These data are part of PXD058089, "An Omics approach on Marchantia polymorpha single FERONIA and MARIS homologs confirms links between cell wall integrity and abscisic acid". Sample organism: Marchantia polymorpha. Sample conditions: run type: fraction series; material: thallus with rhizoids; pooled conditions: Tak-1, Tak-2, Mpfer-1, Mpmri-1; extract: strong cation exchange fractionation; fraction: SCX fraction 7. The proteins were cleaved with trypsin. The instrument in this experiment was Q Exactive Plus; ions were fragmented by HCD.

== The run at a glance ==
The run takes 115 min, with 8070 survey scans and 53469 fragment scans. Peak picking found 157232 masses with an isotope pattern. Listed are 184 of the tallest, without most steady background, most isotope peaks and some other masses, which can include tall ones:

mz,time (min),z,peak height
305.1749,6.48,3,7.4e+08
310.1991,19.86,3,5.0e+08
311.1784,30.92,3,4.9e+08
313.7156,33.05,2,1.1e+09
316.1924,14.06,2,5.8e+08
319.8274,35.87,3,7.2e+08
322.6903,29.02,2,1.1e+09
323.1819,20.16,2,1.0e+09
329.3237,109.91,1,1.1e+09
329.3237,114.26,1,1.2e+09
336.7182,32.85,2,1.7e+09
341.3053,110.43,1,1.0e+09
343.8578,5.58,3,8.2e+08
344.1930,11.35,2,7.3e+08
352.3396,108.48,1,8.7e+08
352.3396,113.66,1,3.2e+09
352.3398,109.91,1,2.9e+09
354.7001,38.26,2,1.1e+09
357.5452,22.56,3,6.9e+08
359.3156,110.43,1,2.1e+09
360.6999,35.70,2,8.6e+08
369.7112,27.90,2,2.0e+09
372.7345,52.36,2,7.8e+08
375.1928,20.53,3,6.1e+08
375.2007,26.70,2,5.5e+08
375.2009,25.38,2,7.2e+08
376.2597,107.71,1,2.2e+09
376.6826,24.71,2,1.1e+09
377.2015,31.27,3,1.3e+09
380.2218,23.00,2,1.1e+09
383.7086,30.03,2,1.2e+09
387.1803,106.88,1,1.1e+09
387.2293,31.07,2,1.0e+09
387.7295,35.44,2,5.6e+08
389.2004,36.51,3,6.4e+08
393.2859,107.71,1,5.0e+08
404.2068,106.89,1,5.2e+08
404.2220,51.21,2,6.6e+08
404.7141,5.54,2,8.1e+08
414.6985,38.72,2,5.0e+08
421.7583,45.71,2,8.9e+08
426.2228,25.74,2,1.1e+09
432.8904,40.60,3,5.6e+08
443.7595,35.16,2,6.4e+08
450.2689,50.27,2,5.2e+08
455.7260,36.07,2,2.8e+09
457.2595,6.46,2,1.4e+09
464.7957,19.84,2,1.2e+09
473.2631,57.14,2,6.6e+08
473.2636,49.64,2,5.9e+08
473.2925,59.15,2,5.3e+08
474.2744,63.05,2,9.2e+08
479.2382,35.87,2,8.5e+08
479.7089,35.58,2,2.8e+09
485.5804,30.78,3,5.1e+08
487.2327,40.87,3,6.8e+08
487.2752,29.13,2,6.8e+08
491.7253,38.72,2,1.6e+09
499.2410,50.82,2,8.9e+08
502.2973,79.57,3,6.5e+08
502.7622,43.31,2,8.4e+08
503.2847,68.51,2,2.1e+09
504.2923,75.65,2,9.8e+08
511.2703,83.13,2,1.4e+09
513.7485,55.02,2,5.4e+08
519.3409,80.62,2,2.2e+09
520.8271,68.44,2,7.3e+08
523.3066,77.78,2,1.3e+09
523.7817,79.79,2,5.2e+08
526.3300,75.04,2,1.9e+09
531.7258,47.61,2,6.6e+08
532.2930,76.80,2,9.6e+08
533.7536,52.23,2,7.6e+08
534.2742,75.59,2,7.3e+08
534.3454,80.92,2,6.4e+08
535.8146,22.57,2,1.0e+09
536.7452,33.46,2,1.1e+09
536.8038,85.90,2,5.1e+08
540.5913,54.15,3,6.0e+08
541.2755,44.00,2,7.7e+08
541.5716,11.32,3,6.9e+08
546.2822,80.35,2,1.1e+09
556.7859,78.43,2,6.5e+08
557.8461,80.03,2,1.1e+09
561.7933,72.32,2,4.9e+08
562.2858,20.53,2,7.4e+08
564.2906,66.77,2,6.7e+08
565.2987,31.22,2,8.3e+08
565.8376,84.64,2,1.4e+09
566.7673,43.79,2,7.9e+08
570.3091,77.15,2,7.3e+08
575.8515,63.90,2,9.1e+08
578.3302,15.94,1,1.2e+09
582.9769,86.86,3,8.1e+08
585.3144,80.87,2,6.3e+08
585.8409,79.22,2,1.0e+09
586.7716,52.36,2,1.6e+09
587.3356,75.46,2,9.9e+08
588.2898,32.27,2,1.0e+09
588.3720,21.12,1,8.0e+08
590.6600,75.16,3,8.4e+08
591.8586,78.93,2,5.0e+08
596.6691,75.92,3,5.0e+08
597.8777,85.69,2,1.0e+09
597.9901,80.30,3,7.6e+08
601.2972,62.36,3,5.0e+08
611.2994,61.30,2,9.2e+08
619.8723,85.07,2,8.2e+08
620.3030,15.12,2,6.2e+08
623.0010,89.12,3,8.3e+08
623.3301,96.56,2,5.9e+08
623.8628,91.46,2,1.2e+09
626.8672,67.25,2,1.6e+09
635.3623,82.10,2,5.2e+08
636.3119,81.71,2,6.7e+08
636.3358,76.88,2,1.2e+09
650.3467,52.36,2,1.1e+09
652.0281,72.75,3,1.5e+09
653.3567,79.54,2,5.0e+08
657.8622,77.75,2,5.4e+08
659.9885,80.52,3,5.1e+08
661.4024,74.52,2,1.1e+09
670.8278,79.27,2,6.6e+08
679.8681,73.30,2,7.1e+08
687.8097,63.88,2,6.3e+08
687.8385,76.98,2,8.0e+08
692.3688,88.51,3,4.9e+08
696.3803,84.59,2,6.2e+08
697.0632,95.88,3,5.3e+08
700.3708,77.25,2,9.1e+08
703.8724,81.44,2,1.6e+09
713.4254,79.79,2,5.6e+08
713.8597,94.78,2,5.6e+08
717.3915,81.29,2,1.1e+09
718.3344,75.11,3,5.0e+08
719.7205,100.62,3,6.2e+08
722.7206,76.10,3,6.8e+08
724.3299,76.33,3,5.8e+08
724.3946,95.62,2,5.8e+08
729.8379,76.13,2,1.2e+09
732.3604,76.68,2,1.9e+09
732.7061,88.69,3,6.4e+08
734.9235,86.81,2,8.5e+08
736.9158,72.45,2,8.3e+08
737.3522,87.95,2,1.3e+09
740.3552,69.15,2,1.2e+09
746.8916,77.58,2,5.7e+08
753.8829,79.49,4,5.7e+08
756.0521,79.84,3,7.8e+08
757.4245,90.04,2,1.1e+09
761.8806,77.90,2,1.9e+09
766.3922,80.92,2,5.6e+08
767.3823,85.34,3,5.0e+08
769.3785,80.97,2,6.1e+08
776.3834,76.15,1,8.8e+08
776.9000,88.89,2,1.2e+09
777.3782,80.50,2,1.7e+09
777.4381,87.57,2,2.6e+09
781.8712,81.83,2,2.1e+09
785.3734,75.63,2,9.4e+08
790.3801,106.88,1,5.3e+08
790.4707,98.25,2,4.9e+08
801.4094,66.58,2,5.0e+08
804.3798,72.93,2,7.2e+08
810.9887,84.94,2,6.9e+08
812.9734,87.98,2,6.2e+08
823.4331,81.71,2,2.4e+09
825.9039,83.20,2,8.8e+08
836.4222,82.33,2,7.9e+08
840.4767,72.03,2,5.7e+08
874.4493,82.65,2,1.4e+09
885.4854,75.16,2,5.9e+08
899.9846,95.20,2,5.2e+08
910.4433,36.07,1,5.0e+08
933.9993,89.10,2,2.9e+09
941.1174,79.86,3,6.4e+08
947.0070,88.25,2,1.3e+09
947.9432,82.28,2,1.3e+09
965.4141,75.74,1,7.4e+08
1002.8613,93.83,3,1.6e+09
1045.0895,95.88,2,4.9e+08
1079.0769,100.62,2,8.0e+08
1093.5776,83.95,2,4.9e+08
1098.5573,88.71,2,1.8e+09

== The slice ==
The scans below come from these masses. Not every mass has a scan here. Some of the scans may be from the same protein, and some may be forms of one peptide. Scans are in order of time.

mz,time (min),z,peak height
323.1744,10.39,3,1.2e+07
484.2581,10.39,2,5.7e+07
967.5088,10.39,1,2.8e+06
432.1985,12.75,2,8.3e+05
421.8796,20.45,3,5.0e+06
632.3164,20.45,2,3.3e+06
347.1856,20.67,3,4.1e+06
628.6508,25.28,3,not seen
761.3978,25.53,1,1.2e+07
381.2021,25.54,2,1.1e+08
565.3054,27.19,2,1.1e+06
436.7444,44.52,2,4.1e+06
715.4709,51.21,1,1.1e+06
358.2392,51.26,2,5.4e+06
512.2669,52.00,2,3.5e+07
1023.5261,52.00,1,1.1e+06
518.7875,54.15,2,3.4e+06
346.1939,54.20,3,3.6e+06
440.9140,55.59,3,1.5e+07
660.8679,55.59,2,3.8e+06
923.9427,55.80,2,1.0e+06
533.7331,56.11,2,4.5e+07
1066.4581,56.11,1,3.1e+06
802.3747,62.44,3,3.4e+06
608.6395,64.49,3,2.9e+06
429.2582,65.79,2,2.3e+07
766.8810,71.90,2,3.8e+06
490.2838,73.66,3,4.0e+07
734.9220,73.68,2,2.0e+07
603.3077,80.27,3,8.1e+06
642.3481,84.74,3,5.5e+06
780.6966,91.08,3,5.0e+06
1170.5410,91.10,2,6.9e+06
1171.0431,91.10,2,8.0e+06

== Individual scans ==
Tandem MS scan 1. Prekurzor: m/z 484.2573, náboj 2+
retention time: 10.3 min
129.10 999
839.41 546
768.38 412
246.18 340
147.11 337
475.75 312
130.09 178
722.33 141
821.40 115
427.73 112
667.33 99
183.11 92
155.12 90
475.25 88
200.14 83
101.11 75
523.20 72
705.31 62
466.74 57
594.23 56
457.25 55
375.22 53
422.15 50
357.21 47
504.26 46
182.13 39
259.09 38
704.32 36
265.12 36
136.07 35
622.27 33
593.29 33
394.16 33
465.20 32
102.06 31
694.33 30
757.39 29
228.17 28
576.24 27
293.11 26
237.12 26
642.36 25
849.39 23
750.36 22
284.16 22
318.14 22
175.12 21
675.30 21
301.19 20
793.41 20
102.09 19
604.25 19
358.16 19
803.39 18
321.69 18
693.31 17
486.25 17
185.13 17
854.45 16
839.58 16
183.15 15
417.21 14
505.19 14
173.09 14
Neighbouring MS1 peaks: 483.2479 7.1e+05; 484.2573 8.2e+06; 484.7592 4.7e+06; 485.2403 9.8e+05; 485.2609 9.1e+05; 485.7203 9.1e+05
Possible identities:
1. KATYEEVK 99%
From: Glyceraldehyde-3-phosphate dehydrogenase (AXG93_2557s1040, A0A176WTL8)
Assigned peaks: a1 = 101.11; immonium E = 102.06; y1-H2O = 129.10; y1-NH3 = 130.09; immonium Y = 136.07; y1 = 147.11; internal-AT = 173.09; b2-H2O = 182.13; b2-NH3 = 183.11; b2 = 200.14; y2-H2O = 228.17; internal-TY-CO = 237.12; y2 = 246.18; internal-EE = 259.09; internal-TY = 265.12; b3-NH3 = 284.16; internal-YE = 293.11; b3 = 301.19; y3-H2O = 357.21; internal-EEV = 358.16; y3 = 375.22; internal-TYE = 394.16; internal-YEE = 422.15; internal-ATYE = 465.20; precursor-H2O(2+) = 475.25; precursor-NH3(2+) = 475.75; y4-H2O = 486.25; y4 = 504.26; internal-TYEE = 523.20; b5 = 593.29; y5 = 667.33; a6 = 694.33; b6-H2O = 704.32; b6-NH3 = 705.31; b6 = 722.33; y6-H2O = 750.36; y6 = 768.38; a7 = 793.41; b7-H2O = 803.39; b7 = 821.40; y7 = 839.41
Probably mixed in: IPDGKPANR, charge 2, m/z 484.27; its peaks: y1 = 175.12; y4 = 457.25; y6 = 642.36; y7 = 757.39; y8 = 854.45

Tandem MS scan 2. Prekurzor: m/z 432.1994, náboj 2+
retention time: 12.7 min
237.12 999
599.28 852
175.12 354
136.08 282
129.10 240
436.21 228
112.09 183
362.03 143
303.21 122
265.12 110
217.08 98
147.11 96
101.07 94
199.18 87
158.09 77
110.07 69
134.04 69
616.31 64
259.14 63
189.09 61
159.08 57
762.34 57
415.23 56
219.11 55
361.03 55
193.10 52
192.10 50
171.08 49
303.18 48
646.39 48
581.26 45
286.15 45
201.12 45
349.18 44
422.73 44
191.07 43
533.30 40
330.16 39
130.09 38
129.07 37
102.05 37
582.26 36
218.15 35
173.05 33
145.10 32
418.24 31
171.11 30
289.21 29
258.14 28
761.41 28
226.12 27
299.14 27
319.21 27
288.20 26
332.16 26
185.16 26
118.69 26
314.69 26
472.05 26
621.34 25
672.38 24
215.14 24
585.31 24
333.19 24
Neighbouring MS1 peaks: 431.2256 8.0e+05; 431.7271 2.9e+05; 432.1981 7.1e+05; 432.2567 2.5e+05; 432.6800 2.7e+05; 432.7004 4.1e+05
Possible identities:
1. TYYSSSR 99%
From: Uncharacterized protein (AXG93_891s1090, A0A176VM21)
Assigned peaks: immonium R-NH3 = 112.09; immonium Y = 136.08; y1-NH3 = 158.09; y1 = 175.12; a2 = 237.12; b2 = 265.12; y3-NH3 = 332.16; y3 = 349.18; y4 = 436.21; y5-H2O = 581.26; y5-NH3 = 582.26; y5 = 599.28; y6 = 762.34

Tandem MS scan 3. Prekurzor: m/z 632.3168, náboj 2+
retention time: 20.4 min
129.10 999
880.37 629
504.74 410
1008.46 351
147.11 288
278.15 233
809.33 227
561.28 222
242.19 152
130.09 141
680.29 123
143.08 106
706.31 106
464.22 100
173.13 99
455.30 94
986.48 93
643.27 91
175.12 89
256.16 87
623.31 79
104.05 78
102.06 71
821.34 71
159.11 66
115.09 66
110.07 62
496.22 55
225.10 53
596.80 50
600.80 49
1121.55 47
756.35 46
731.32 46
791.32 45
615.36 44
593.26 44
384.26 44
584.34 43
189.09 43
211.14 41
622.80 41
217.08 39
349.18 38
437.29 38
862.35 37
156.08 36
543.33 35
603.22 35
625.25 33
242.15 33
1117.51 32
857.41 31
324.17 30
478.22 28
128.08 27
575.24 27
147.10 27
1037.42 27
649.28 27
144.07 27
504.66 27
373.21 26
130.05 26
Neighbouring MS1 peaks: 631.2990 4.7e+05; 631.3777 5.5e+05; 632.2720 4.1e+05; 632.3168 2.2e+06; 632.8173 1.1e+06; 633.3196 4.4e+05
Possible identities:
1. AAIKAESEGEMK 99%
From: Glyceraldehyde-3-phosphate dehydrogenase (AXG93_2557s1040, A0A176WTL8)
Assigned peaks: immonium E = 102.06; immonium M = 104.05; a2 = 115.09; y1-H2O = 129.10; y1-NH3 = 130.09; b2 = 143.08; y1 = 147.11; internal-ES-CO = 189.09; internal-ES = 217.08; internal-IK = 242.19; b3 = 256.16; y2 = 278.15; b4 = 384.26; b5-H2O = 437.29; b5 = 455.30; y4 = 464.22; y9-NH3(2+) = 496.22; y9(2+) = 504.74; y10(2+) = 561.28; b6 = 584.34; y5 = 593.26; y11(2+) = 596.80; precursor-H2O(2+) = 623.31; y6 = 680.29; y7-H2O = 791.32; y7 = 809.33; y8-H2O = 862.35; y8 = 880.37; b10 = 986.48; y9 = 1008.46; b11 = 1117.51; y10 = 1121.55

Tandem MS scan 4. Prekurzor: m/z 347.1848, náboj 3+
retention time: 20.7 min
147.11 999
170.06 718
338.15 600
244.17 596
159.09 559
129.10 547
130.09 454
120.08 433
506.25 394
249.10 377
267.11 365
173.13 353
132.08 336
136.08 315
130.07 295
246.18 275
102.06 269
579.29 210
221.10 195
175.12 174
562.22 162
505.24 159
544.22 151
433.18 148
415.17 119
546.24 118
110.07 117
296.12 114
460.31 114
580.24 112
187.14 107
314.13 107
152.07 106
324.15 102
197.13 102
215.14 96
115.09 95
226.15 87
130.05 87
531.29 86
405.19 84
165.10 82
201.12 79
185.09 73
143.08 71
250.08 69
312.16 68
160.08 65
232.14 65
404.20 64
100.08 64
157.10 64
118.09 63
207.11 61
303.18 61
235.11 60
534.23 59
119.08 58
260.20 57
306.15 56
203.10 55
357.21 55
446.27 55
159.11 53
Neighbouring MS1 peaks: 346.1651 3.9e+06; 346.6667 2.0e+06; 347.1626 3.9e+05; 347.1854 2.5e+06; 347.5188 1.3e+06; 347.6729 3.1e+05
Possible identities:
1. EHPSELTVK 65%
2. other 35%
From: Transglutaminase-like domain-containing protein (AXG93_4542s1400, A0A176W0N9), if the peptide is right
Assigned peaks: a1 = 102.06; immonium H = 110.07; y1-H2O = 129.10; y1-NH3 = 130.09; y1 = 147.11; y2 = 246.18; b2-H2O = 249.10; b2 = 267.11; internal-PSE-H2O = 296.12; internal-PSE = 314.13; b6-H2O(2+) = 338.15; b4-H2O = 433.18; y4 = 460.31; b5-H2O = 562.22; b5 = 580.24

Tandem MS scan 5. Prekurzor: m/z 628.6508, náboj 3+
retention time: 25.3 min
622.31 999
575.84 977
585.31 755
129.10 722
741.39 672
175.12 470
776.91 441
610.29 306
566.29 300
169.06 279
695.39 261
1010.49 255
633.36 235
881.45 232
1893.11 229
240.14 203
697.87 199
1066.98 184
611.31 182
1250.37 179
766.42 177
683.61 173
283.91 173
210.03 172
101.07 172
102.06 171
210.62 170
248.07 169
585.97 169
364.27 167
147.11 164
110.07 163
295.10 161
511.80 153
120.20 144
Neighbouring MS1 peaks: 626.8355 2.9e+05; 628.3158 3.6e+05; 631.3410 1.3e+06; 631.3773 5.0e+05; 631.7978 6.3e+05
Possible identities:
1. EGGSASEDKRPAIPAQNR as its M+1 isotope 90%
From: Uncharacterized protein (AXG93_891s1090, A0A176VM21)
Assigned peaks: immonium Q = 101.07; a1 = 102.06; b2-H2O = 169.06; y1 = 175.12; y9(2+) = 511.80; y16(3+) = 566.29; y10(2+) = 575.84; y5 = 585.31; precursor-H2O(3+) = 622.31; y11(2+) = 633.36; y12(2+) = 697.87; y13(2+) = 741.39; y14(2+) = 776.91

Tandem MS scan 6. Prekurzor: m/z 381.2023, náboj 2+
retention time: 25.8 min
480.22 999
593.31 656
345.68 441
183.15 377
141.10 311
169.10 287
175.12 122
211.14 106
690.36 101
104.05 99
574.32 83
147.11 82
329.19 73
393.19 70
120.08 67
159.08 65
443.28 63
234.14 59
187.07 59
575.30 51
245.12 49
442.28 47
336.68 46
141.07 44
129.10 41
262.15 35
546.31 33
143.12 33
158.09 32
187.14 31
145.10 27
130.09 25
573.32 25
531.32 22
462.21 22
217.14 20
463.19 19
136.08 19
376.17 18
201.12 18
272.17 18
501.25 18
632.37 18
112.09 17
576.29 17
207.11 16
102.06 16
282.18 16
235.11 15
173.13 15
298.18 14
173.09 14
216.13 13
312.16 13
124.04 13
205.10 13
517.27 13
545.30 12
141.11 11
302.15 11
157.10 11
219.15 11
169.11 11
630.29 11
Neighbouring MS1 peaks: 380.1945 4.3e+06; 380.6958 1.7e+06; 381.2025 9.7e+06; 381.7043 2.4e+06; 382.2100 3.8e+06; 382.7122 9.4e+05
Possible identities:
1. APISMSR 99%
From: Large ribosomal subunit protein uL15/eL18 domain-containing protein (AXG93_2782s1060, A0A176WTB9)
Assigned peaks: immonium M = 104.05; immonium R-NH3 = 112.09; a2 = 141.10; y1-NH3 = 158.09; b2 = 169.10; internal-IS-CO = 173.13; y1 = 175.12; internal-PI-CO = 183.15; internal-IS = 201.12; internal-PI = 211.14; y2-NH3 = 245.12; y2 = 262.15; b3 = 282.18; internal-PIS = 298.18; y6-H2O(2+) = 336.68; y6(2+) = 345.68; y3-NH3 = 376.17; y3 = 393.19; y4-H2O = 462.21; y4-NH3 = 463.19; y4 = 480.22; y5 = 593.31; y6 = 690.36

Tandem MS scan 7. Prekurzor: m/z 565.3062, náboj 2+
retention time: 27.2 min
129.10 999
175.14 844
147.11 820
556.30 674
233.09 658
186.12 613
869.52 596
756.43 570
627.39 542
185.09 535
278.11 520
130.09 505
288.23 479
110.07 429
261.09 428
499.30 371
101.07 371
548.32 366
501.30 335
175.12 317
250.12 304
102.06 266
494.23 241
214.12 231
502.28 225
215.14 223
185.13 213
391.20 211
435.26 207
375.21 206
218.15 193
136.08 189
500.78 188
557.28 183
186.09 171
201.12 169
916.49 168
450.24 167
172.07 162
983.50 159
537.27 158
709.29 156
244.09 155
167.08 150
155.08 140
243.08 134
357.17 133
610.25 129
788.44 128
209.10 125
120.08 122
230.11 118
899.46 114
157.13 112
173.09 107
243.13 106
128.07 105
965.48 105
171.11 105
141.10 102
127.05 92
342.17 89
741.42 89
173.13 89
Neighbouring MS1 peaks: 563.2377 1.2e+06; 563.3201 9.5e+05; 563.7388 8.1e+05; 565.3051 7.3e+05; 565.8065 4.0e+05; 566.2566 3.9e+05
Possible identities:
1. EMLEGRPVAK 99%
From: Small ribosomal subunit protein mS23 (AXG93_3546s1150, A0A176WQG6)
Assigned peaks: a1 = 102.06; y1-H2O = 129.10; y1-NH3 = 130.09; y1 = 147.11; y2-NH3 = 201.12; y2 = 218.15; a2 = 233.09; b2-H2O = 243.08; b2 = 261.09; y8(2+) = 435.26; y9(2+) = 500.78; precursor-H2O(2+) = 556.30; y6 = 627.39; y7 = 756.43; y8 = 869.52; b9-H2O = 965.48; b9 = 983.50

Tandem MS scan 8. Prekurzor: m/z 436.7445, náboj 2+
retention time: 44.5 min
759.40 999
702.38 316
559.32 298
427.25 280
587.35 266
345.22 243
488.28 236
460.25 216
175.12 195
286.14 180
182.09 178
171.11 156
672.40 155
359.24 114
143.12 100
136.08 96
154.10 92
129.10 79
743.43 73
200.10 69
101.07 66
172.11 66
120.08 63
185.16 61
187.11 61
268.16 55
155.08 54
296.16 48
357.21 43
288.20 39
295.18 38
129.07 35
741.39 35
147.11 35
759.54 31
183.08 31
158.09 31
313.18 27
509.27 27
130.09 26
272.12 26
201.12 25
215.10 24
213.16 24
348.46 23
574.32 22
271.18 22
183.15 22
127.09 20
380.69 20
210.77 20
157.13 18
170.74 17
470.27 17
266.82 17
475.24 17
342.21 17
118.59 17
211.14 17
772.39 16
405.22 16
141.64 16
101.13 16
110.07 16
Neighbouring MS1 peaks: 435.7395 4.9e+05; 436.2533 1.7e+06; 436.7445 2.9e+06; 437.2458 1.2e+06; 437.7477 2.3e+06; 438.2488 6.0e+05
Possible identities:
1. IGDVEALR 99%
From: Hydroxyisourate hydrolase (Mp_4g21780, A0AAF6BCE5)
Assigned peaks: a2 = 143.12; y1-NH3 = 158.09; b2 = 171.11; y1 = 175.12; internal-DV-CO = 187.11; internal-DV = 215.10; y2-NH3 = 271.18; internal-GDV = 272.12; b3 = 286.14; y2 = 288.20; y3-NH3 = 342.21; y3 = 359.24; y4-H2O = 470.27; y4 = 488.28; y5 = 587.35; y6 = 702.38; y7-H2O = 741.39; y7 = 759.40

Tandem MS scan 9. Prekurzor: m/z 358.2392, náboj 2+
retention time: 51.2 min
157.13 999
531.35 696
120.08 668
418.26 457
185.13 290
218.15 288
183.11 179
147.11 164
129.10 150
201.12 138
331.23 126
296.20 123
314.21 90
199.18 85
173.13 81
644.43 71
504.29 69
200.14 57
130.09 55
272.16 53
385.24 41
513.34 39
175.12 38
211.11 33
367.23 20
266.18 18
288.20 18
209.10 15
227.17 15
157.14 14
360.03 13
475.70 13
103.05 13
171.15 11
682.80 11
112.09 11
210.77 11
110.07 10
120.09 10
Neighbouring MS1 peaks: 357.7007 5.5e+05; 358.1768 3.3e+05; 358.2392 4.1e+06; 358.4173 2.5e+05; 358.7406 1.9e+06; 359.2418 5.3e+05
Possible identities:
1. ALISLAK 95%
From: Transglutaminase-like domain-containing protein (AXG93_4542s1400, A0A176W0N9)
Assigned peaks: y1-H2O = 129.10; y1-NH3 = 130.09; y1 = 147.11; a2 = 157.13; b2 = 185.13; internal-LI-CO = 199.18; y2-H2O = 200.14; y2-NH3 = 201.12; y2 = 218.15; internal-LI = 227.17; y5(2+) = 266.18; internal-SLA = 272.16; y3-NH3 = 314.21; y3 = 331.23; b4-H2O = 367.23; b4 = 385.24; y4 = 418.26; y5-H2O = 513.34; y5 = 531.35; y6 = 644.43

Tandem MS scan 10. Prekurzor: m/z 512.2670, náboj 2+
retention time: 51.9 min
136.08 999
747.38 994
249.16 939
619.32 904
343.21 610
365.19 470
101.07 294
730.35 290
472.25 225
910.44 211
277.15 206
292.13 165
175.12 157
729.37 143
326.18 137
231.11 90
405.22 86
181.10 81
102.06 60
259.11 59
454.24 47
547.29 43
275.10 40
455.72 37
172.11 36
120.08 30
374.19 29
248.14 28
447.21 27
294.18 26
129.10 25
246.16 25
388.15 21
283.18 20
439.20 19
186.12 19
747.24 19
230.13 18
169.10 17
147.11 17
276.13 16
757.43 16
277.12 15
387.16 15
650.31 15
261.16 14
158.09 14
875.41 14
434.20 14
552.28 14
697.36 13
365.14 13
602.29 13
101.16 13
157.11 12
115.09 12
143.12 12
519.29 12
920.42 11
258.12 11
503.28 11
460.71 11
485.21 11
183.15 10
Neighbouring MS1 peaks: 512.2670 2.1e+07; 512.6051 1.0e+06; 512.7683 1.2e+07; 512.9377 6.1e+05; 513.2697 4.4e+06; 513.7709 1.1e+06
Possible identities:
1. LYQFEPAR 99%
From: Eukaryotic translation initiation factor 3 subunit K (Mp_5g18860, A0AAF6BJW0)
Assigned peaks: immonium Q = 101.07; immonium E = 102.06; immonium F = 120.08; immonium Y = 136.08; y1-H2O = 157.11; y1-NH3 = 158.09; internal-PA = 169.10; y1 = 175.12; y2 = 246.16; internal-QF-CO = 248.14; a2 = 249.16; internal-QF = 276.13; b2 = 277.15; internal-YQ = 292.13; y3-NH3 = 326.18; y3 = 343.21; y6-H2O(2+) = 365.19; y6(2+) = 374.19; b3 = 405.22; internal-YQF = 439.20; y7-NH3(2+) = 447.21; y4-H2O = 454.24; y7(2+) = 455.72; y4 = 472.25; b4 = 552.28; y5-NH3 = 602.29; y5 = 619.32; y6-H2O = 729.37; y6-NH3 = 730.35; y6 = 747.38; y7 = 910.44
Probably mixed in: KASM(+15.99)IPLQM(+15.99)ELGGK, charge 3, m/z 512.27; its peaks: y1 = 147.11; y3 = 261.16; b4 = 434.20; y5 = 503.28; b5 = 547.29; y6 = 650.31; b7 = 757.43

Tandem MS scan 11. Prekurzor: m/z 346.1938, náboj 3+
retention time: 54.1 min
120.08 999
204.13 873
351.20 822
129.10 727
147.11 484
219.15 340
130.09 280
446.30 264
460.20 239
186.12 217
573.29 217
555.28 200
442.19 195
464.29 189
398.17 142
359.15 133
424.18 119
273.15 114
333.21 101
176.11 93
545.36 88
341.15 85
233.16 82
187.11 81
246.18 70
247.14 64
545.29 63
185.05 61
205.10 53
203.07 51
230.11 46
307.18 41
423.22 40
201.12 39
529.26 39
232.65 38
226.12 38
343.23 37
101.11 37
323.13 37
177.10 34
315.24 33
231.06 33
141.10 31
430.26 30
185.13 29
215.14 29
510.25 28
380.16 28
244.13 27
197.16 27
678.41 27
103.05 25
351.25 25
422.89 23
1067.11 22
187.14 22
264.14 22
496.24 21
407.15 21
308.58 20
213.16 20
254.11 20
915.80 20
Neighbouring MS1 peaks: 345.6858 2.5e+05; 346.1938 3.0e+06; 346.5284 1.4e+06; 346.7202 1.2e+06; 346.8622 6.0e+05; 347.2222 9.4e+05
Possible identities:
1. DDKTLLFGK 99%
From: Glyceraldehyde-3-phosphate dehydrogenase (AXG93_2557s1040, A0A176WTL8)
Assigned peaks: immonium K = 101.11; immonium F = 120.08; y1-H2O = 129.10; y1-NH3 = 130.09; y1 = 147.11; y3(2+) = 176.11; internal-FG-CO = 177.10; y2-H2O = 186.12; y2-NH3 = 187.11; internal-TL-CO = 187.14; a2 = 203.07; y2 = 204.13; internal-FG = 205.10; internal-TL = 215.14; b2 = 231.06; y4(2+) = 232.65; internal-DK = 244.13; b3-H2O = 341.15; internal-KTL = 343.23; y3 = 351.20; b3 = 359.15; b4-H2O = 442.19; b4 = 460.20; y4 = 464.29; a5 = 545.29; b5-H2O = 555.28; b5 = 573.29; y6 = 678.41

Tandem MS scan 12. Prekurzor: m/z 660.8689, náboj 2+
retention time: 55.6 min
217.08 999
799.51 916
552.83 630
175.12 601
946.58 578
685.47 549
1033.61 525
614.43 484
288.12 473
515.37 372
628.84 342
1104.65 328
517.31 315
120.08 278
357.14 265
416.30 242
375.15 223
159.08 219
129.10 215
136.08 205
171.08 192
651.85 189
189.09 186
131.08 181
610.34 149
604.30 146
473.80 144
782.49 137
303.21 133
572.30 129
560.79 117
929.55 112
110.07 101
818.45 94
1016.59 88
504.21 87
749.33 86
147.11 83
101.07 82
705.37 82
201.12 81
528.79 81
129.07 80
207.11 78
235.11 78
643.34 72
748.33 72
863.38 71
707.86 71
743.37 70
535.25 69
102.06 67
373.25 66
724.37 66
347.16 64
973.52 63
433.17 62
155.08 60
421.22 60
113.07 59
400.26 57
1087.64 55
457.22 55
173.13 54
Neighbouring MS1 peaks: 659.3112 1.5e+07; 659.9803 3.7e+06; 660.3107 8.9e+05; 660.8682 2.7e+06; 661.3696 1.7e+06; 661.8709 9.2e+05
Possible identities:
1. TDASFNAVVLKR 99%
From: Large ribosomal subunit protein uL15/eL18 domain-containing protein (AXG93_2782s1060, A0A176WTB9)
Assigned peaks: immonium F = 120.08; internal-AS-CO = 131.08; internal-AS = 159.08; y1 = 175.12; a2 = 189.09; internal-SF-CO = 207.11; b2 = 217.08; internal-SF = 235.11; b3 = 288.12; y2 = 303.21; a4 = 347.16; b4-H2O = 357.14; b4 = 375.15; y7(2+) = 400.26; y3 = 416.30; b5-H2O = 504.21; y4 = 515.37; y9(2+) = 517.31; y10(2+) = 552.83; y11(2+) = 610.34; y5 = 614.43; precursor-H2O(2+) = 651.85; y6 = 685.47; y7-NH3 = 782.49; y7 = 799.51; y8-NH3 = 929.55; y8 = 946.58; y9-NH3 = 1016.59; y9 = 1033.61; y10 = 1104.65

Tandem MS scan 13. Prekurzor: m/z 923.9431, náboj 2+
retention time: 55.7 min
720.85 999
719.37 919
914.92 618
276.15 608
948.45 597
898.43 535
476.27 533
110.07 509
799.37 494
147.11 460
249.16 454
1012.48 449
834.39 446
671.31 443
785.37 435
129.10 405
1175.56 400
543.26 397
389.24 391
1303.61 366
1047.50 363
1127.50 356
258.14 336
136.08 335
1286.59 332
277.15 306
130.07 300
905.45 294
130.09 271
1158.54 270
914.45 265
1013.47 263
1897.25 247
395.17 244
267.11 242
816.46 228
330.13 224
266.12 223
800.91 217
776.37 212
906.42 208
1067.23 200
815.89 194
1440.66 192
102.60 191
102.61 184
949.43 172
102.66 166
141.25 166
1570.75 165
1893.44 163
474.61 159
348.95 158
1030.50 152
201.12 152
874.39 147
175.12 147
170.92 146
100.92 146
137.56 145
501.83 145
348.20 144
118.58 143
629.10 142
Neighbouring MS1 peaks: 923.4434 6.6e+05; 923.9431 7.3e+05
Possible identities:
1. YIEHQQVNN(+0.98)GWSLEK as its M+1 isotope 90%
From: Eukaryotic translation initiation factor 3 subunit K (Mp_5g18860, A0AAF6BJW0)
Assigned peaks: immonium H = 110.07; y1-H2O = 129.10; y1-NH3 = 130.09; immonium Y = 136.08; y1 = 147.11; internal-SL = 201.12; a2 = 249.16; y2-H2O = 258.14; internal-HQ = 266.12; internal-EH = 267.11; y2 = 276.15; b2 = 277.15; y3 = 389.24; internal-EHQ = 395.17; y4 = 476.27; b4 = 543.26; b5 = 671.31; y6 = 719.37; y12(2+) = 720.85; y13-H2O(2+) = 776.37; y13(2+) = 785.37; b6 = 799.37; y7 = 834.39; b7 = 898.43; precursor-H2O(2+) = 914.45; precursor-NH3(2+) = 914.92; y8 = 948.45; b8 = 1012.48; y9-NH3 = 1030.50; y9 = 1047.50; b9 = 1127.50; y10-NH3 = 1158.54; y10 = 1175.56; y11-NH3 = 1286.59; y11 = 1303.61; y12 = 1440.66; b13 = 1570.75

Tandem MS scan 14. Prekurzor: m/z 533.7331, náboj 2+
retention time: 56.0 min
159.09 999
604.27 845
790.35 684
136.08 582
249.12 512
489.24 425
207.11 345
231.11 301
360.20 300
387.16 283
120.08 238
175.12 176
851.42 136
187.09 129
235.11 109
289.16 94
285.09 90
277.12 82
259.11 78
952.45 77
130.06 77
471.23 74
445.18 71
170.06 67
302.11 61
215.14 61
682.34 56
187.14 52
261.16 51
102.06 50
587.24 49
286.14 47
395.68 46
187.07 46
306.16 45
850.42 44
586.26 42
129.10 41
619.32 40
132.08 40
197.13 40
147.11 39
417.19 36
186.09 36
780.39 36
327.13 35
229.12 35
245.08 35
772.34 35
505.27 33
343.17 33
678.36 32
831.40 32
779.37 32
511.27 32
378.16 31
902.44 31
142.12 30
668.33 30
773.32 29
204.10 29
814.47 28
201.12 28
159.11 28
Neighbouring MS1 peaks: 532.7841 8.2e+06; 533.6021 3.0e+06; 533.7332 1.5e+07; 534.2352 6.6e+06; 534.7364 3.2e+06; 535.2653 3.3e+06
Possible identities:
1. EFWDEANR 99%
From: Eukaryotic translation initiation factor 3 subunit K (Mp_5g18860, A0AAF6BJW0)
Assigned peaks: a1 = 102.06; immonium F = 120.08; immonium W = 159.09; y1 = 175.12; internal-DE = 245.08; a2 = 249.12; b2-H2O = 259.11; b2 = 277.12; y2 = 289.16; internal-WD = 302.11; y3-NH3 = 343.17; y3 = 360.20; y6-NH3(2+) = 387.16; y6(2+) = 395.68; b3-H2O = 445.18; y4-H2O = 471.23; y4 = 489.24; y5-H2O = 586.26; y5-NH3 = 587.24; y5 = 604.27; y6-H2O = 772.34; y6-NH3 = 773.32; y6 = 790.35

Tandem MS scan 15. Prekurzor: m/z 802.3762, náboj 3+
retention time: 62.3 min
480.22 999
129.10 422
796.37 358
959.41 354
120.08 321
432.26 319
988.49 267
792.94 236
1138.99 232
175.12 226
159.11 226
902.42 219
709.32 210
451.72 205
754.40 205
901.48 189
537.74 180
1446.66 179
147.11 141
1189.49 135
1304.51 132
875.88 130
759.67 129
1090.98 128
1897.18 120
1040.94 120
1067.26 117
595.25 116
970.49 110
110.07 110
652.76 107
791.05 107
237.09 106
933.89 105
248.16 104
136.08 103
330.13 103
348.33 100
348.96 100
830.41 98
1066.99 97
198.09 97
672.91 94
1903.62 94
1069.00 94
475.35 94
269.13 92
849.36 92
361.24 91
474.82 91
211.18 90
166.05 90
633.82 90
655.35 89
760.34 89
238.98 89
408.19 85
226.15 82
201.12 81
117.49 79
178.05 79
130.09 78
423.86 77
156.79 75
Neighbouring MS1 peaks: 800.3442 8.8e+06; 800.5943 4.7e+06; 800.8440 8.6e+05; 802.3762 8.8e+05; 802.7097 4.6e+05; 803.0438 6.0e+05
Possible identities:
1. KPVNTDVFSLDDDGPEEDKRE 99%
From: GOST seven transmembrane domain-containing protein (AXG93_702s1270, A0A176WA64)
Assigned peaks: immonium F = 120.08; internal-SL = 201.12; b2 = 226.15; y3 = 432.26; y7(2+) = 451.72; y8(2+) = 480.22; y9(2+) = 537.74; y10(2+) = 595.25; y11(2+) = 652.76; b6 = 655.35; y12(2+) = 709.32; b7 = 754.40; y20(3+) = 759.67; precursor-H2O(3+) = 796.37; y15(2+) = 875.88; b8 = 901.48; y7 = 902.42; b9-H2O = 970.49; b9 = 988.49; y18(2+) = 1040.94; y20(2+) = 1138.99; y10 = 1189.49; y11 = 1304.51; b13 = 1446.66

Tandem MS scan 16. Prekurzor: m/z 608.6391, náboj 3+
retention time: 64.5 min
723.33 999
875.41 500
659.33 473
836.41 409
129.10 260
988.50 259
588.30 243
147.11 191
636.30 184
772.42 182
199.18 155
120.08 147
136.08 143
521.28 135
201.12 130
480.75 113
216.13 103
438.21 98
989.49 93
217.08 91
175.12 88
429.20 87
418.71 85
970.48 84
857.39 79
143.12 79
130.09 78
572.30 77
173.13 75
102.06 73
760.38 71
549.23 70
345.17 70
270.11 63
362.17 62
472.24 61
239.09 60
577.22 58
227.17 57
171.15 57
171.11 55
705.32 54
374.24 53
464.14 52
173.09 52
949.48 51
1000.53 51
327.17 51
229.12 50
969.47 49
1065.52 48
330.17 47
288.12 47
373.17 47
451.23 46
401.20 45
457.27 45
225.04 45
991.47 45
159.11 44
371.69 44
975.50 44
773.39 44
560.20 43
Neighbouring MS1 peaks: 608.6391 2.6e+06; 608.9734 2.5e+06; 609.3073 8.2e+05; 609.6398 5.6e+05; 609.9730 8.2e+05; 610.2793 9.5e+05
Possible identities:
1. SKESGVATDLLSDM(+15.99)NIK 99%
From: Hydroxyisourate hydrolase (Mp_4g21780, A0AAF6BCE5)
Assigned peaks: immonium E = 102.06; y1-H2O = 129.10; y1-NH3 = 130.09; internal-VA-CO = 143.12; y1 = 147.11; internal-VA = 171.11; b3(2+) = 173.09; internal-LS-CO = 173.13; internal-LL-CO = 199.18; internal-LS = 201.12; b2 = 216.13; internal-ES = 217.08; internal-LL = 227.17; internal-DL = 229.12; internal-ATD-H2O = 270.11; internal-ATD = 288.12; b3-H2O = 327.17; b7(2+) = 330.17; b3 = 345.17; y6(2+) = 362.17; b8-H2O(2+) = 371.69; internal-ESGV = 373.17; y3 = 374.24; internal-ATDL = 401.20; y7(2+) = 418.71; b9-H2O(2+) = 429.20; b9(2+) = 438.21; y4-CH4SO = 457.27; internal-SDM(+15.99)N = 464.14; y4 = 521.28; y5-CH4SO = 572.30; b6 = 588.30; y5 = 636.30; b7 = 659.33; y6-H2O = 705.32; y6 = 723.33; b8 = 760.38; y7-CH4SO = 772.42; y7 = 836.41; b9-H2O = 857.39; b9 = 875.41; y8 = 949.48; b10-H2O = 970.48; b10 = 988.50; y9-CH4SO = 1000.53

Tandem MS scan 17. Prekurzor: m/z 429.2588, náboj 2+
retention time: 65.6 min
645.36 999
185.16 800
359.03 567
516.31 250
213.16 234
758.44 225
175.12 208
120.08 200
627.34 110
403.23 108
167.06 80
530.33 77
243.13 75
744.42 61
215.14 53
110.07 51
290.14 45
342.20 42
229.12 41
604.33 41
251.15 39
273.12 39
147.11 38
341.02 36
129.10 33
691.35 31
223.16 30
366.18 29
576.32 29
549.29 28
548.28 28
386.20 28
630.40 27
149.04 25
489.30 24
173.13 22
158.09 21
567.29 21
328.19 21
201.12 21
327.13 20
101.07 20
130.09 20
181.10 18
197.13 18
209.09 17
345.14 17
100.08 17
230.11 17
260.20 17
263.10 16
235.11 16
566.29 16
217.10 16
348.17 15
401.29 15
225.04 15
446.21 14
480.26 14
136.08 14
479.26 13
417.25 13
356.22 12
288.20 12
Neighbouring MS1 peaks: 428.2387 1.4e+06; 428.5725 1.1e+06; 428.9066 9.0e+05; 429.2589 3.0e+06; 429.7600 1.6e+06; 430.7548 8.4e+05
Possible identities:
1. LVEIIDR 50%
2. VLELLDR 40%
Assigned peaks (best match): y1-NH3 = 158.09; y1 = 175.12; a2 = 185.16; internal-VE-CO = 201.12; b2 = 213.16; internal-EI-CO = 215.14; internal-VE = 229.12; internal-EI = 243.13; y2-NH3 = 273.12; y2 = 290.14; b3 = 342.20; internal-EII = 356.22; y3-NH3 = 386.20; y3 = 403.23; y4 = 516.31; y5-H2O = 627.34; y5 = 645.36; y6 = 744.42

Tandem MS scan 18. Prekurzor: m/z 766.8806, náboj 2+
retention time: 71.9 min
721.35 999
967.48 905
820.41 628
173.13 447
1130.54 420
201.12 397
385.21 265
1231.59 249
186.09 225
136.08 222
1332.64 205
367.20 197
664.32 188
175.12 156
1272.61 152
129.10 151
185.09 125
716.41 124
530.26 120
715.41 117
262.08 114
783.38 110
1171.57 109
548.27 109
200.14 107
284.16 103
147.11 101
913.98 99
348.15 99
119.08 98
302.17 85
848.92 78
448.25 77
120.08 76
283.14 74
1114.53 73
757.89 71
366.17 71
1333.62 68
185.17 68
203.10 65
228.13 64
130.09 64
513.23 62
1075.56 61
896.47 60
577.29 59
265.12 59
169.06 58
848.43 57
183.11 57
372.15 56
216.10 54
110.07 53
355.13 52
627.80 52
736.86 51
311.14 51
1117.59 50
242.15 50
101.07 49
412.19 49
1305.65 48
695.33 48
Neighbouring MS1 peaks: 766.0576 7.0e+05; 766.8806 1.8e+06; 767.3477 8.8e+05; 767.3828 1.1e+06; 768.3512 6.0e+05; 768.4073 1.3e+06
Possible identities:
1. SITTYFVGSETTAR 99%
From: GOST seven transmembrane domain-containing protein (AXG93_702s1270, A0A176WA64)
Assigned peaks: immonium F = 120.08; immonium Y = 136.08; a2 = 173.13; y1 = 175.12; b2-H2O = 183.11; internal-TT-H2O = 185.09; b2 = 201.12; internal-TT = 203.10; internal-TY = 265.12; internal-YF-CO = 283.14; b3-H2O = 284.16; b3 = 302.17; internal-YF = 311.14; internal-TTY-H2O = 348.15; internal-TTY = 366.17; b4-H2O = 385.21; internal-TYF = 412.19; y4 = 448.25; internal-TTYF = 513.23; b5-H2O = 548.27; y5 = 577.29; y6 = 664.32; b6-H2O = 695.33; y7 = 721.35; y8 = 820.41; y9 = 967.48; y10 = 1130.54; y11 = 1231.59; y12 = 1332.64

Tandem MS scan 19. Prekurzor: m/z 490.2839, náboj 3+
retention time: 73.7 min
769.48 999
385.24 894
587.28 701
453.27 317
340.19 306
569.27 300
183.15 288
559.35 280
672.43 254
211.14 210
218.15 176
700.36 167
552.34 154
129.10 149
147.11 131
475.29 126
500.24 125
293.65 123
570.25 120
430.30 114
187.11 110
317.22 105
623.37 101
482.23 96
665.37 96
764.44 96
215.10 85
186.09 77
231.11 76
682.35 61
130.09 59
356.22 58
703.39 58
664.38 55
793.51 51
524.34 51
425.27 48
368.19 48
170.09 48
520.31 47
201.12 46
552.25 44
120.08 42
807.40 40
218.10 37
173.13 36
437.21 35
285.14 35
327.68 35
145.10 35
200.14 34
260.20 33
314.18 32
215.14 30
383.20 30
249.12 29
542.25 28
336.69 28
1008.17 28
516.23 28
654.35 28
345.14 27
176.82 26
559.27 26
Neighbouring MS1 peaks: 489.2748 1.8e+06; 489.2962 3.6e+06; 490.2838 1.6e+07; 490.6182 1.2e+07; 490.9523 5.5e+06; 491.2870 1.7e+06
Possible identities:
1. KNAADSIPLELVAK 99%
From: Eukaryotic translation initiation factor 3 subunit K (Mp_5g18860, A0AAF6BJW0)
Assigned peaks: y1-H2O = 129.10; y1-NH3 = 130.09; y1 = 147.11; internal-IP-CO = 183.15; internal-NA = 186.09; y2-H2O = 200.14; y2-NH3 = 201.12; internal-IP = 211.14; y2 = 218.15; b6-H2O(2+) = 285.14; b3 = 314.18; y3 = 317.22; internal-PLE = 340.19; internal-AADS = 345.14; internal-LEL = 356.22; b4-NH3 = 368.19; y7(2+) = 385.24; y4 = 430.30; internal-IPLE = 453.27; b5-H2O = 482.23; b5 = 500.24; internal-PLELV = 552.34; y5 = 559.35; b6-H2O = 569.27; b6-NH3 = 570.25; b6 = 587.28; internal-PLELVA = 623.37; y6 = 672.43; b7-H2O = 682.35; b7 = 700.36; y7 = 769.48

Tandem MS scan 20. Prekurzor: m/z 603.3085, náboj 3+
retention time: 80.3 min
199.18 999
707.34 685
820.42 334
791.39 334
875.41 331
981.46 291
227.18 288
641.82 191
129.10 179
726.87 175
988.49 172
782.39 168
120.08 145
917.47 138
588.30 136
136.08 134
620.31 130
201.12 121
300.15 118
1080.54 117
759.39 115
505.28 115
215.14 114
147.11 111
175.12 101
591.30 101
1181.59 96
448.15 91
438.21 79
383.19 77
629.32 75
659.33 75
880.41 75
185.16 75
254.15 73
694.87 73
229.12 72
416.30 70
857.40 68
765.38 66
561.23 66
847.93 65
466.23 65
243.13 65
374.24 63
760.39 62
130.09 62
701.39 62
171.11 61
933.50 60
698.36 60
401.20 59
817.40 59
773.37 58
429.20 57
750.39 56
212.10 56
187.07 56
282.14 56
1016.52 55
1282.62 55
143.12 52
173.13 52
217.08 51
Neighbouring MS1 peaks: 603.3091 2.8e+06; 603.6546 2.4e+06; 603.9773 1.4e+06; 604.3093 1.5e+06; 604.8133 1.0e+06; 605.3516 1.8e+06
Compared with scan 16, this peptide measures about 15.99 Da lighter. Recurring here: that scan's b6, b7, b8, b9, b9(2+), b10, y1 and y3. Shifted by that mass: scan 16's y4 to 505.28, y5 to 620.31, y6 to 707.34, y7 to 820.42, y8 to 933.50.
Possible identities:
1. SKESGVATDLLSDMNIK 99%
From: Hydroxyisourate hydrolase (Mp_4g21780, A0AAF6BCE5)
Assigned peaks: y1-H2O = 129.10; y1-NH3 = 130.09; y1 = 147.11; y3 = 374.24; internal-ATDL = 401.20; b9-H2O(2+) = 429.20; b9(2+) = 438.21; internal-SDMN = 448.15; y4 = 505.28; b6 = 588.30; y5 = 620.31; b7 = 659.33; y6 = 707.34; b8 = 760.39; y7 = 820.42; b9-H2O = 857.40; b9 = 875.41; y8 = 933.50; b10 = 988.49

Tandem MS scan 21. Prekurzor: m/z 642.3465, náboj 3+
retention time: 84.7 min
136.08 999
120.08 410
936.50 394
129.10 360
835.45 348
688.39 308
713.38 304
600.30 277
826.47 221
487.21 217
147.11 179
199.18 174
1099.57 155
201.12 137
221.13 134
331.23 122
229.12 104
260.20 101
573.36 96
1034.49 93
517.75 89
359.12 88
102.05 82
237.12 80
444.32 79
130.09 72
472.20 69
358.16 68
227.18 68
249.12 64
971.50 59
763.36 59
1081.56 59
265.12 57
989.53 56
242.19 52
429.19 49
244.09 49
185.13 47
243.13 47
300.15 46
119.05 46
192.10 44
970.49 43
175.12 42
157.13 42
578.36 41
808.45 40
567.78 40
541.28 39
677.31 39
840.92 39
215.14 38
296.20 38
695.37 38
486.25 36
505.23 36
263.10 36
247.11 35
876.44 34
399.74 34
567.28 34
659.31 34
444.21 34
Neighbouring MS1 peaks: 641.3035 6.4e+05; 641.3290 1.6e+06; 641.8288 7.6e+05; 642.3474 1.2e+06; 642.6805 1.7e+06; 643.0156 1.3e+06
Possible identities:
1. ILKN(+0.98)GGEIYTFDELALK 90%
From: Large ribosomal subunit protein uL15/eL18 domain-containing protein (AXG93_2782s1060, A0A176WTB9)
Assigned peaks: immonium E = 102.05; immonium F = 120.08; y1-H2O = 129.10; y1-NH3 = 130.09; immonium Y = 136.08; y1 = 147.11; internal-LA-CO = 157.13; internal-LA = 185.13; a2 = 199.18; internal-EI-CO = 215.14; internal-TF-CO = 221.13; b2 = 227.18; internal-YT-CO = 237.12; y2-H2O = 242.19; internal-EI = 243.13; internal-GGE = 244.09; internal-YT-H2O = 247.11; internal-TF = 249.12; y2 = 260.20; internal-FD = 263.10; internal-YT = 265.12; internal-GEI = 300.15; y3 = 331.23; internal-DEL = 358.16; internal-N(+0.98)GGE = 359.12; y4 = 444.32; internal-FDEL = 505.23; y9-H2O(2+) = 541.28; y5 = 573.36; y6 = 688.39; b7-H2O = 695.37; b7 = 713.38; b8-H2O = 808.45; b8 = 826.47; y7 = 835.45; y15-H2O(2+) = 840.92; y8 = 936.50; b9 = 989.53; y9-H2O = 1081.56; y9 = 1099.57

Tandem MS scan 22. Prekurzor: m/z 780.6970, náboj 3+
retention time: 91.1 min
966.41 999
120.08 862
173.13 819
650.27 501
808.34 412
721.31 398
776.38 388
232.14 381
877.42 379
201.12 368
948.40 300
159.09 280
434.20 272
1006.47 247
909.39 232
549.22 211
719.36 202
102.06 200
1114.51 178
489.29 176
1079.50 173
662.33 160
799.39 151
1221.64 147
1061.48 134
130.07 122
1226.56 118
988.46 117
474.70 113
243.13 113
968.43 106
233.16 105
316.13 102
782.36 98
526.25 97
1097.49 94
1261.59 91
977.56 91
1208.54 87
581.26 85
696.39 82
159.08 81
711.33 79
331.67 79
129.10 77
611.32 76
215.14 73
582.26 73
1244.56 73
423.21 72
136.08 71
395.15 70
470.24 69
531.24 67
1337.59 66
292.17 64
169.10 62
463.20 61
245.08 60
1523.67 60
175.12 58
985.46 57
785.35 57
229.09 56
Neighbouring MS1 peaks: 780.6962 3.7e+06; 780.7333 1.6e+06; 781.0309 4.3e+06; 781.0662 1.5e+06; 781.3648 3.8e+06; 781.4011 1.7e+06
Possible identities:
1. SIEGANNLWEFIGTSATDSDGR 99%
From: Hydroxyisourate hydrolase (Mp_4g21780, A0AAF6BCE5)
Assigned peaks: immonium E = 102.06; immonium F = 120.08; internal-GT = 159.08; immonium W = 159.09; a2 = 173.13; y1 = 175.12; b2 = 201.12; internal-IE-CO = 215.14; internal-NN = 229.09; y2 = 232.14; internal-IE = 243.13; internal-WE = 316.13; y4 = 434.20; internal-WEF = 463.20; y10-H2O(2+) = 474.70; y11-H2O(2+) = 531.24; y5 = 549.22; y6 = 650.27; y7 = 721.31; b8-NH3 = 782.36; b8 = 799.39; y8 = 808.34; y9 = 909.39; y10-H2O = 948.40; y10 = 966.41; y11-H2O = 1061.48; y11 = 1079.50; b10-NH3 = 1097.49; b10 = 1114.51; y12-H2O = 1208.54; y12 = 1226.56; b11-NH3 = 1244.56; b11 = 1261.59; y13-H2O = 1337.59; y14-H2O = 1523.67

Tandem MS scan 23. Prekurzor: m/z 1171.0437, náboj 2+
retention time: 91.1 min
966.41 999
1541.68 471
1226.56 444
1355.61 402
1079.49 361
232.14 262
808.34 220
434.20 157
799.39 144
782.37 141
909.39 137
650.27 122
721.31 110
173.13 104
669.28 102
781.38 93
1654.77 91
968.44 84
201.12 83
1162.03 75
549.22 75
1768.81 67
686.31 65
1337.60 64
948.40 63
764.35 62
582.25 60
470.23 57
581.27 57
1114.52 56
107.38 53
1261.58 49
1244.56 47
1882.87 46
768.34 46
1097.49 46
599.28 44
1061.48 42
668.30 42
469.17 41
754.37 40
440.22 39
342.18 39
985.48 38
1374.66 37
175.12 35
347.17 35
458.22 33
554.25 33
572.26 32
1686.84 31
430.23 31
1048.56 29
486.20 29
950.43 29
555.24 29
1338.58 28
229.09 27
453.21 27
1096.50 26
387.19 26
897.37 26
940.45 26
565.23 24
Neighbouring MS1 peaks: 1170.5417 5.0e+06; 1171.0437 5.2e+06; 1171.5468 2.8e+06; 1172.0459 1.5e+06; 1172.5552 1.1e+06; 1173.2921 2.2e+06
Possible identities:
1. SIEGANNLWEFIGTSATDSDGR as its M+1 isotope 99%
From: Hydroxyisourate hydrolase (Mp_4g21780, A0AAF6BCE5)
Assigned peaks: a2 = 173.13; y1 = 175.12; b2 = 201.12; internal-NN = 229.09; y2 = 232.14; internal-NNL = 342.18; y3 = 347.17; b4 = 387.19; a5 = 430.23; y4 = 434.20; b5-H2O = 440.22; b5 = 458.22; y5 = 549.22; b6-H2O = 554.25; b6-NH3 = 555.24; b6 = 572.26; y6 = 650.27; b7-H2O = 668.30; b7-NH3 = 669.28; b7 = 686.31; y7 = 721.31; b8-H2O = 781.38; b8-NH3 = 782.37; b8 = 799.39; y8 = 808.34; y9 = 909.39; y10-H2O = 948.40; y10 = 966.41; b9-NH3 = 968.44; b9 = 985.48; y11-H2O = 1061.48; y11 = 1079.49; b10-H2O = 1096.50; b10-NH3 = 1097.49; b10 = 1114.52; precursor-NH3(2+) = 1162.03; y12 = 1226.56; b11-NH3 = 1244.56; b11 = 1261.58; y13-H2O = 1337.60; y13-NH3 = 1338.58; y13 = 1355.61; b12 = 1374.66; y14 = 1541.68; y15 = 1654.77; y16 = 1768.81; y17 = 1882.87

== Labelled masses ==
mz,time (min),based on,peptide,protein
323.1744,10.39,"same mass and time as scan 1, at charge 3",KATYEEVK,Glyceraldehyde-3-phosphate dehydrogenase (A0A176WTL8)
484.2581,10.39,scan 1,KATYEEVK,Glyceraldehyde-3-phosphate dehydrogenase (A0A176WTL8)
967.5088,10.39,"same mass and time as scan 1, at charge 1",KATYEEVK,Glyceraldehyde-3-phosphate dehydrogenase (A0A176WTL8)
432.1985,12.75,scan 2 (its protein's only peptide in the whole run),TYYSSSR,Uncharacterized protein (A0A176VM21) (rests on one peptide)
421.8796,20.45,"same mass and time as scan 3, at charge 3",AAIKAESEGEMK,Glyceraldehyde-3-phosphate dehydrogenase (A0A176WTL8)
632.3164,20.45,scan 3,AAIKAESEGEMK,Glyceraldehyde-3-phosphate dehydrogenase (A0A176WTL8)
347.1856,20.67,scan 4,EHPSELTVK (uncertain),"Transglutaminase-like domain-containing protein (A0A176W0N9), if the peptide is right"
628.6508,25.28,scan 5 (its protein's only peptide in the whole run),EGGSASEDKRPAIPAQNR as its M+1 isotope,Uncharacterized protein (A0A176VM21) (rests on one peptide)
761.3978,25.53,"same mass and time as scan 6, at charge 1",APISMSR,Large ribosomal subunit protein uL15/eL18 domain-containing protein (A0A176WTB9)
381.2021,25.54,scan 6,APISMSR,Large ribosomal subunit protein uL15/eL18 domain-containing protein (A0A176WTB9)
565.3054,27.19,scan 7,EMLEGRPVAK,Small ribosomal subunit protein mS23 (A0A176WQG6)
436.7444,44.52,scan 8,IGDVEALR,Hydroxyisourate hydrolase (A0AAF6BCE5)
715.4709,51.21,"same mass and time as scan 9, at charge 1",ALISLAK,Transglutaminase-like domain-containing protein (A0A176W0N9)
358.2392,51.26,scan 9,ALISLAK,Transglutaminase-like domain-containing protein (A0A176W0N9)
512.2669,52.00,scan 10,LYQFEPAR,Eukaryotic translation initiation factor 3 subunit K (A0AAF6BJW0)
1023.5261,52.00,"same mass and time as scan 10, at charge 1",LYQFEPAR,Eukaryotic translation initiation factor 3 subunit K (A0AAF6BJW0)
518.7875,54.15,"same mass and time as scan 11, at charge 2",DDKTLLFGK,Glyceraldehyde-3-phosphate dehydrogenase (A0A176WTL8)
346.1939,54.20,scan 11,DDKTLLFGK,Glyceraldehyde-3-phosphate dehydrogenase (A0A176WTL8)
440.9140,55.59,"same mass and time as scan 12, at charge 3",TDASFNAVVLKR,Large ribosomal subunit protein uL15/eL18 domain-containing protein (A0A176WTB9)
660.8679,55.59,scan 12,TDASFNAVVLKR,Large ribosomal subunit protein uL15/eL18 domain-containing protein (A0A176WTB9)
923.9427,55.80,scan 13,YIEHQQVNN(+0.98)GWSLEK as its M+1 isotope,Eukaryotic translation initiation factor 3 subunit K (A0AAF6BJW0)
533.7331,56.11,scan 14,EFWDEANR,Eukaryotic translation initiation factor 3 subunit K (A0AAF6BJW0)
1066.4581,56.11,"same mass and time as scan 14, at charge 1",EFWDEANR,Eukaryotic translation initiation factor 3 subunit K (A0AAF6BJW0)
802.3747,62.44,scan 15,KPVNTDVFSLDDDGPEEDKRE,GOST seven transmembrane domain-containing protein (A0A176WA64)
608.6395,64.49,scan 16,SKESGVATDLLSDM(+15.99)NIK,Hydroxyisourate hydrolase (A0AAF6BCE5)
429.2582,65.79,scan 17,LVEIIDR (only a guess),-
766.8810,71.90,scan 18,SITTYFVGSETTAR,GOST seven transmembrane domain-containing protein (A0A176WA64)
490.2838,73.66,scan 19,KNAADSIPLELVAK,Eukaryotic translation initiation factor 3 subunit K (A0AAF6BJW0)
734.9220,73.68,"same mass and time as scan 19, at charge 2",KNAADSIPLELVAK,Eukaryotic translation initiation factor 3 subunit K (A0AAF6BJW0)
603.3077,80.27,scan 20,SKESGVATDLLSDMNIK,Hydroxyisourate hydrolase (A0AAF6BCE5)
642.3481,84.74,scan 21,ILKN(+0.98)GGEIYTFDELALK,Large ribosomal subunit protein uL15/eL18 domain-containing protein (A0A176WTB9)
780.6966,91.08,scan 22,SIEGANNLWEFIGTSATDSDGR,Hydroxyisourate hydrolase (A0AAF6BCE5)
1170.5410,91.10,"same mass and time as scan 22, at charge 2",SIEGANNLWEFIGTSATDSDGR,Hydroxyisourate hydrolase (A0AAF6BCE5)
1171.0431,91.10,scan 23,SIEGANNLWEFIGTSATDSDGR as its M+1 isotope,Hydroxyisourate hydrolase (A0AAF6BCE5)

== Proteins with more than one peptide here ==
- Scans 1, 3 and 11: 3 peptides of Glyceraldehyde-3-phosphate dehydrogenase (AXG93_2557s1040, A0A176WTL8). These scans cover residues 76-84 and 265-284 of its 348 residues.
- Scans 2 and 5: 2 peptides of Uncharacterized protein (AXG93_891s1090, A0A176VM21). These scans cover residues 126-132 and 608-625 of its 864 residues.
- Scans 6, 12 and 21: 3 peptides of Large ribosomal subunit protein uL15/eL18 domain-containing protein (AXG93_2782s1060, A0A176WTB9). These scans cover residues 69-80, 89-95 and 141-157 of its 216 residues.
- Scans 8, 16, 20, 22 and 23: 3 peptides of Hydroxyisourate hydrolase (Mp_4g21780, A0AAF6BCE5). These scans cover residues 68-75, 170-186 and 222-243 of its 321 residues.
- Scans 10, 13, 14 and 19: 4 peptides of Eukaryotic translation initiation factor 3 subunit K (Mp_5g18860, A0AAF6BJW0). These scans cover residues 53-60, 116-123, 172-186 and 208-221 of its 227 residues.
- Scans 15 and 18: 2 peptides of GOST seven transmembrane domain-containing protein (AXG93_702s1270, A0A176WA64). These scans cover residues 159-172 and 508-528 of its 528 residues.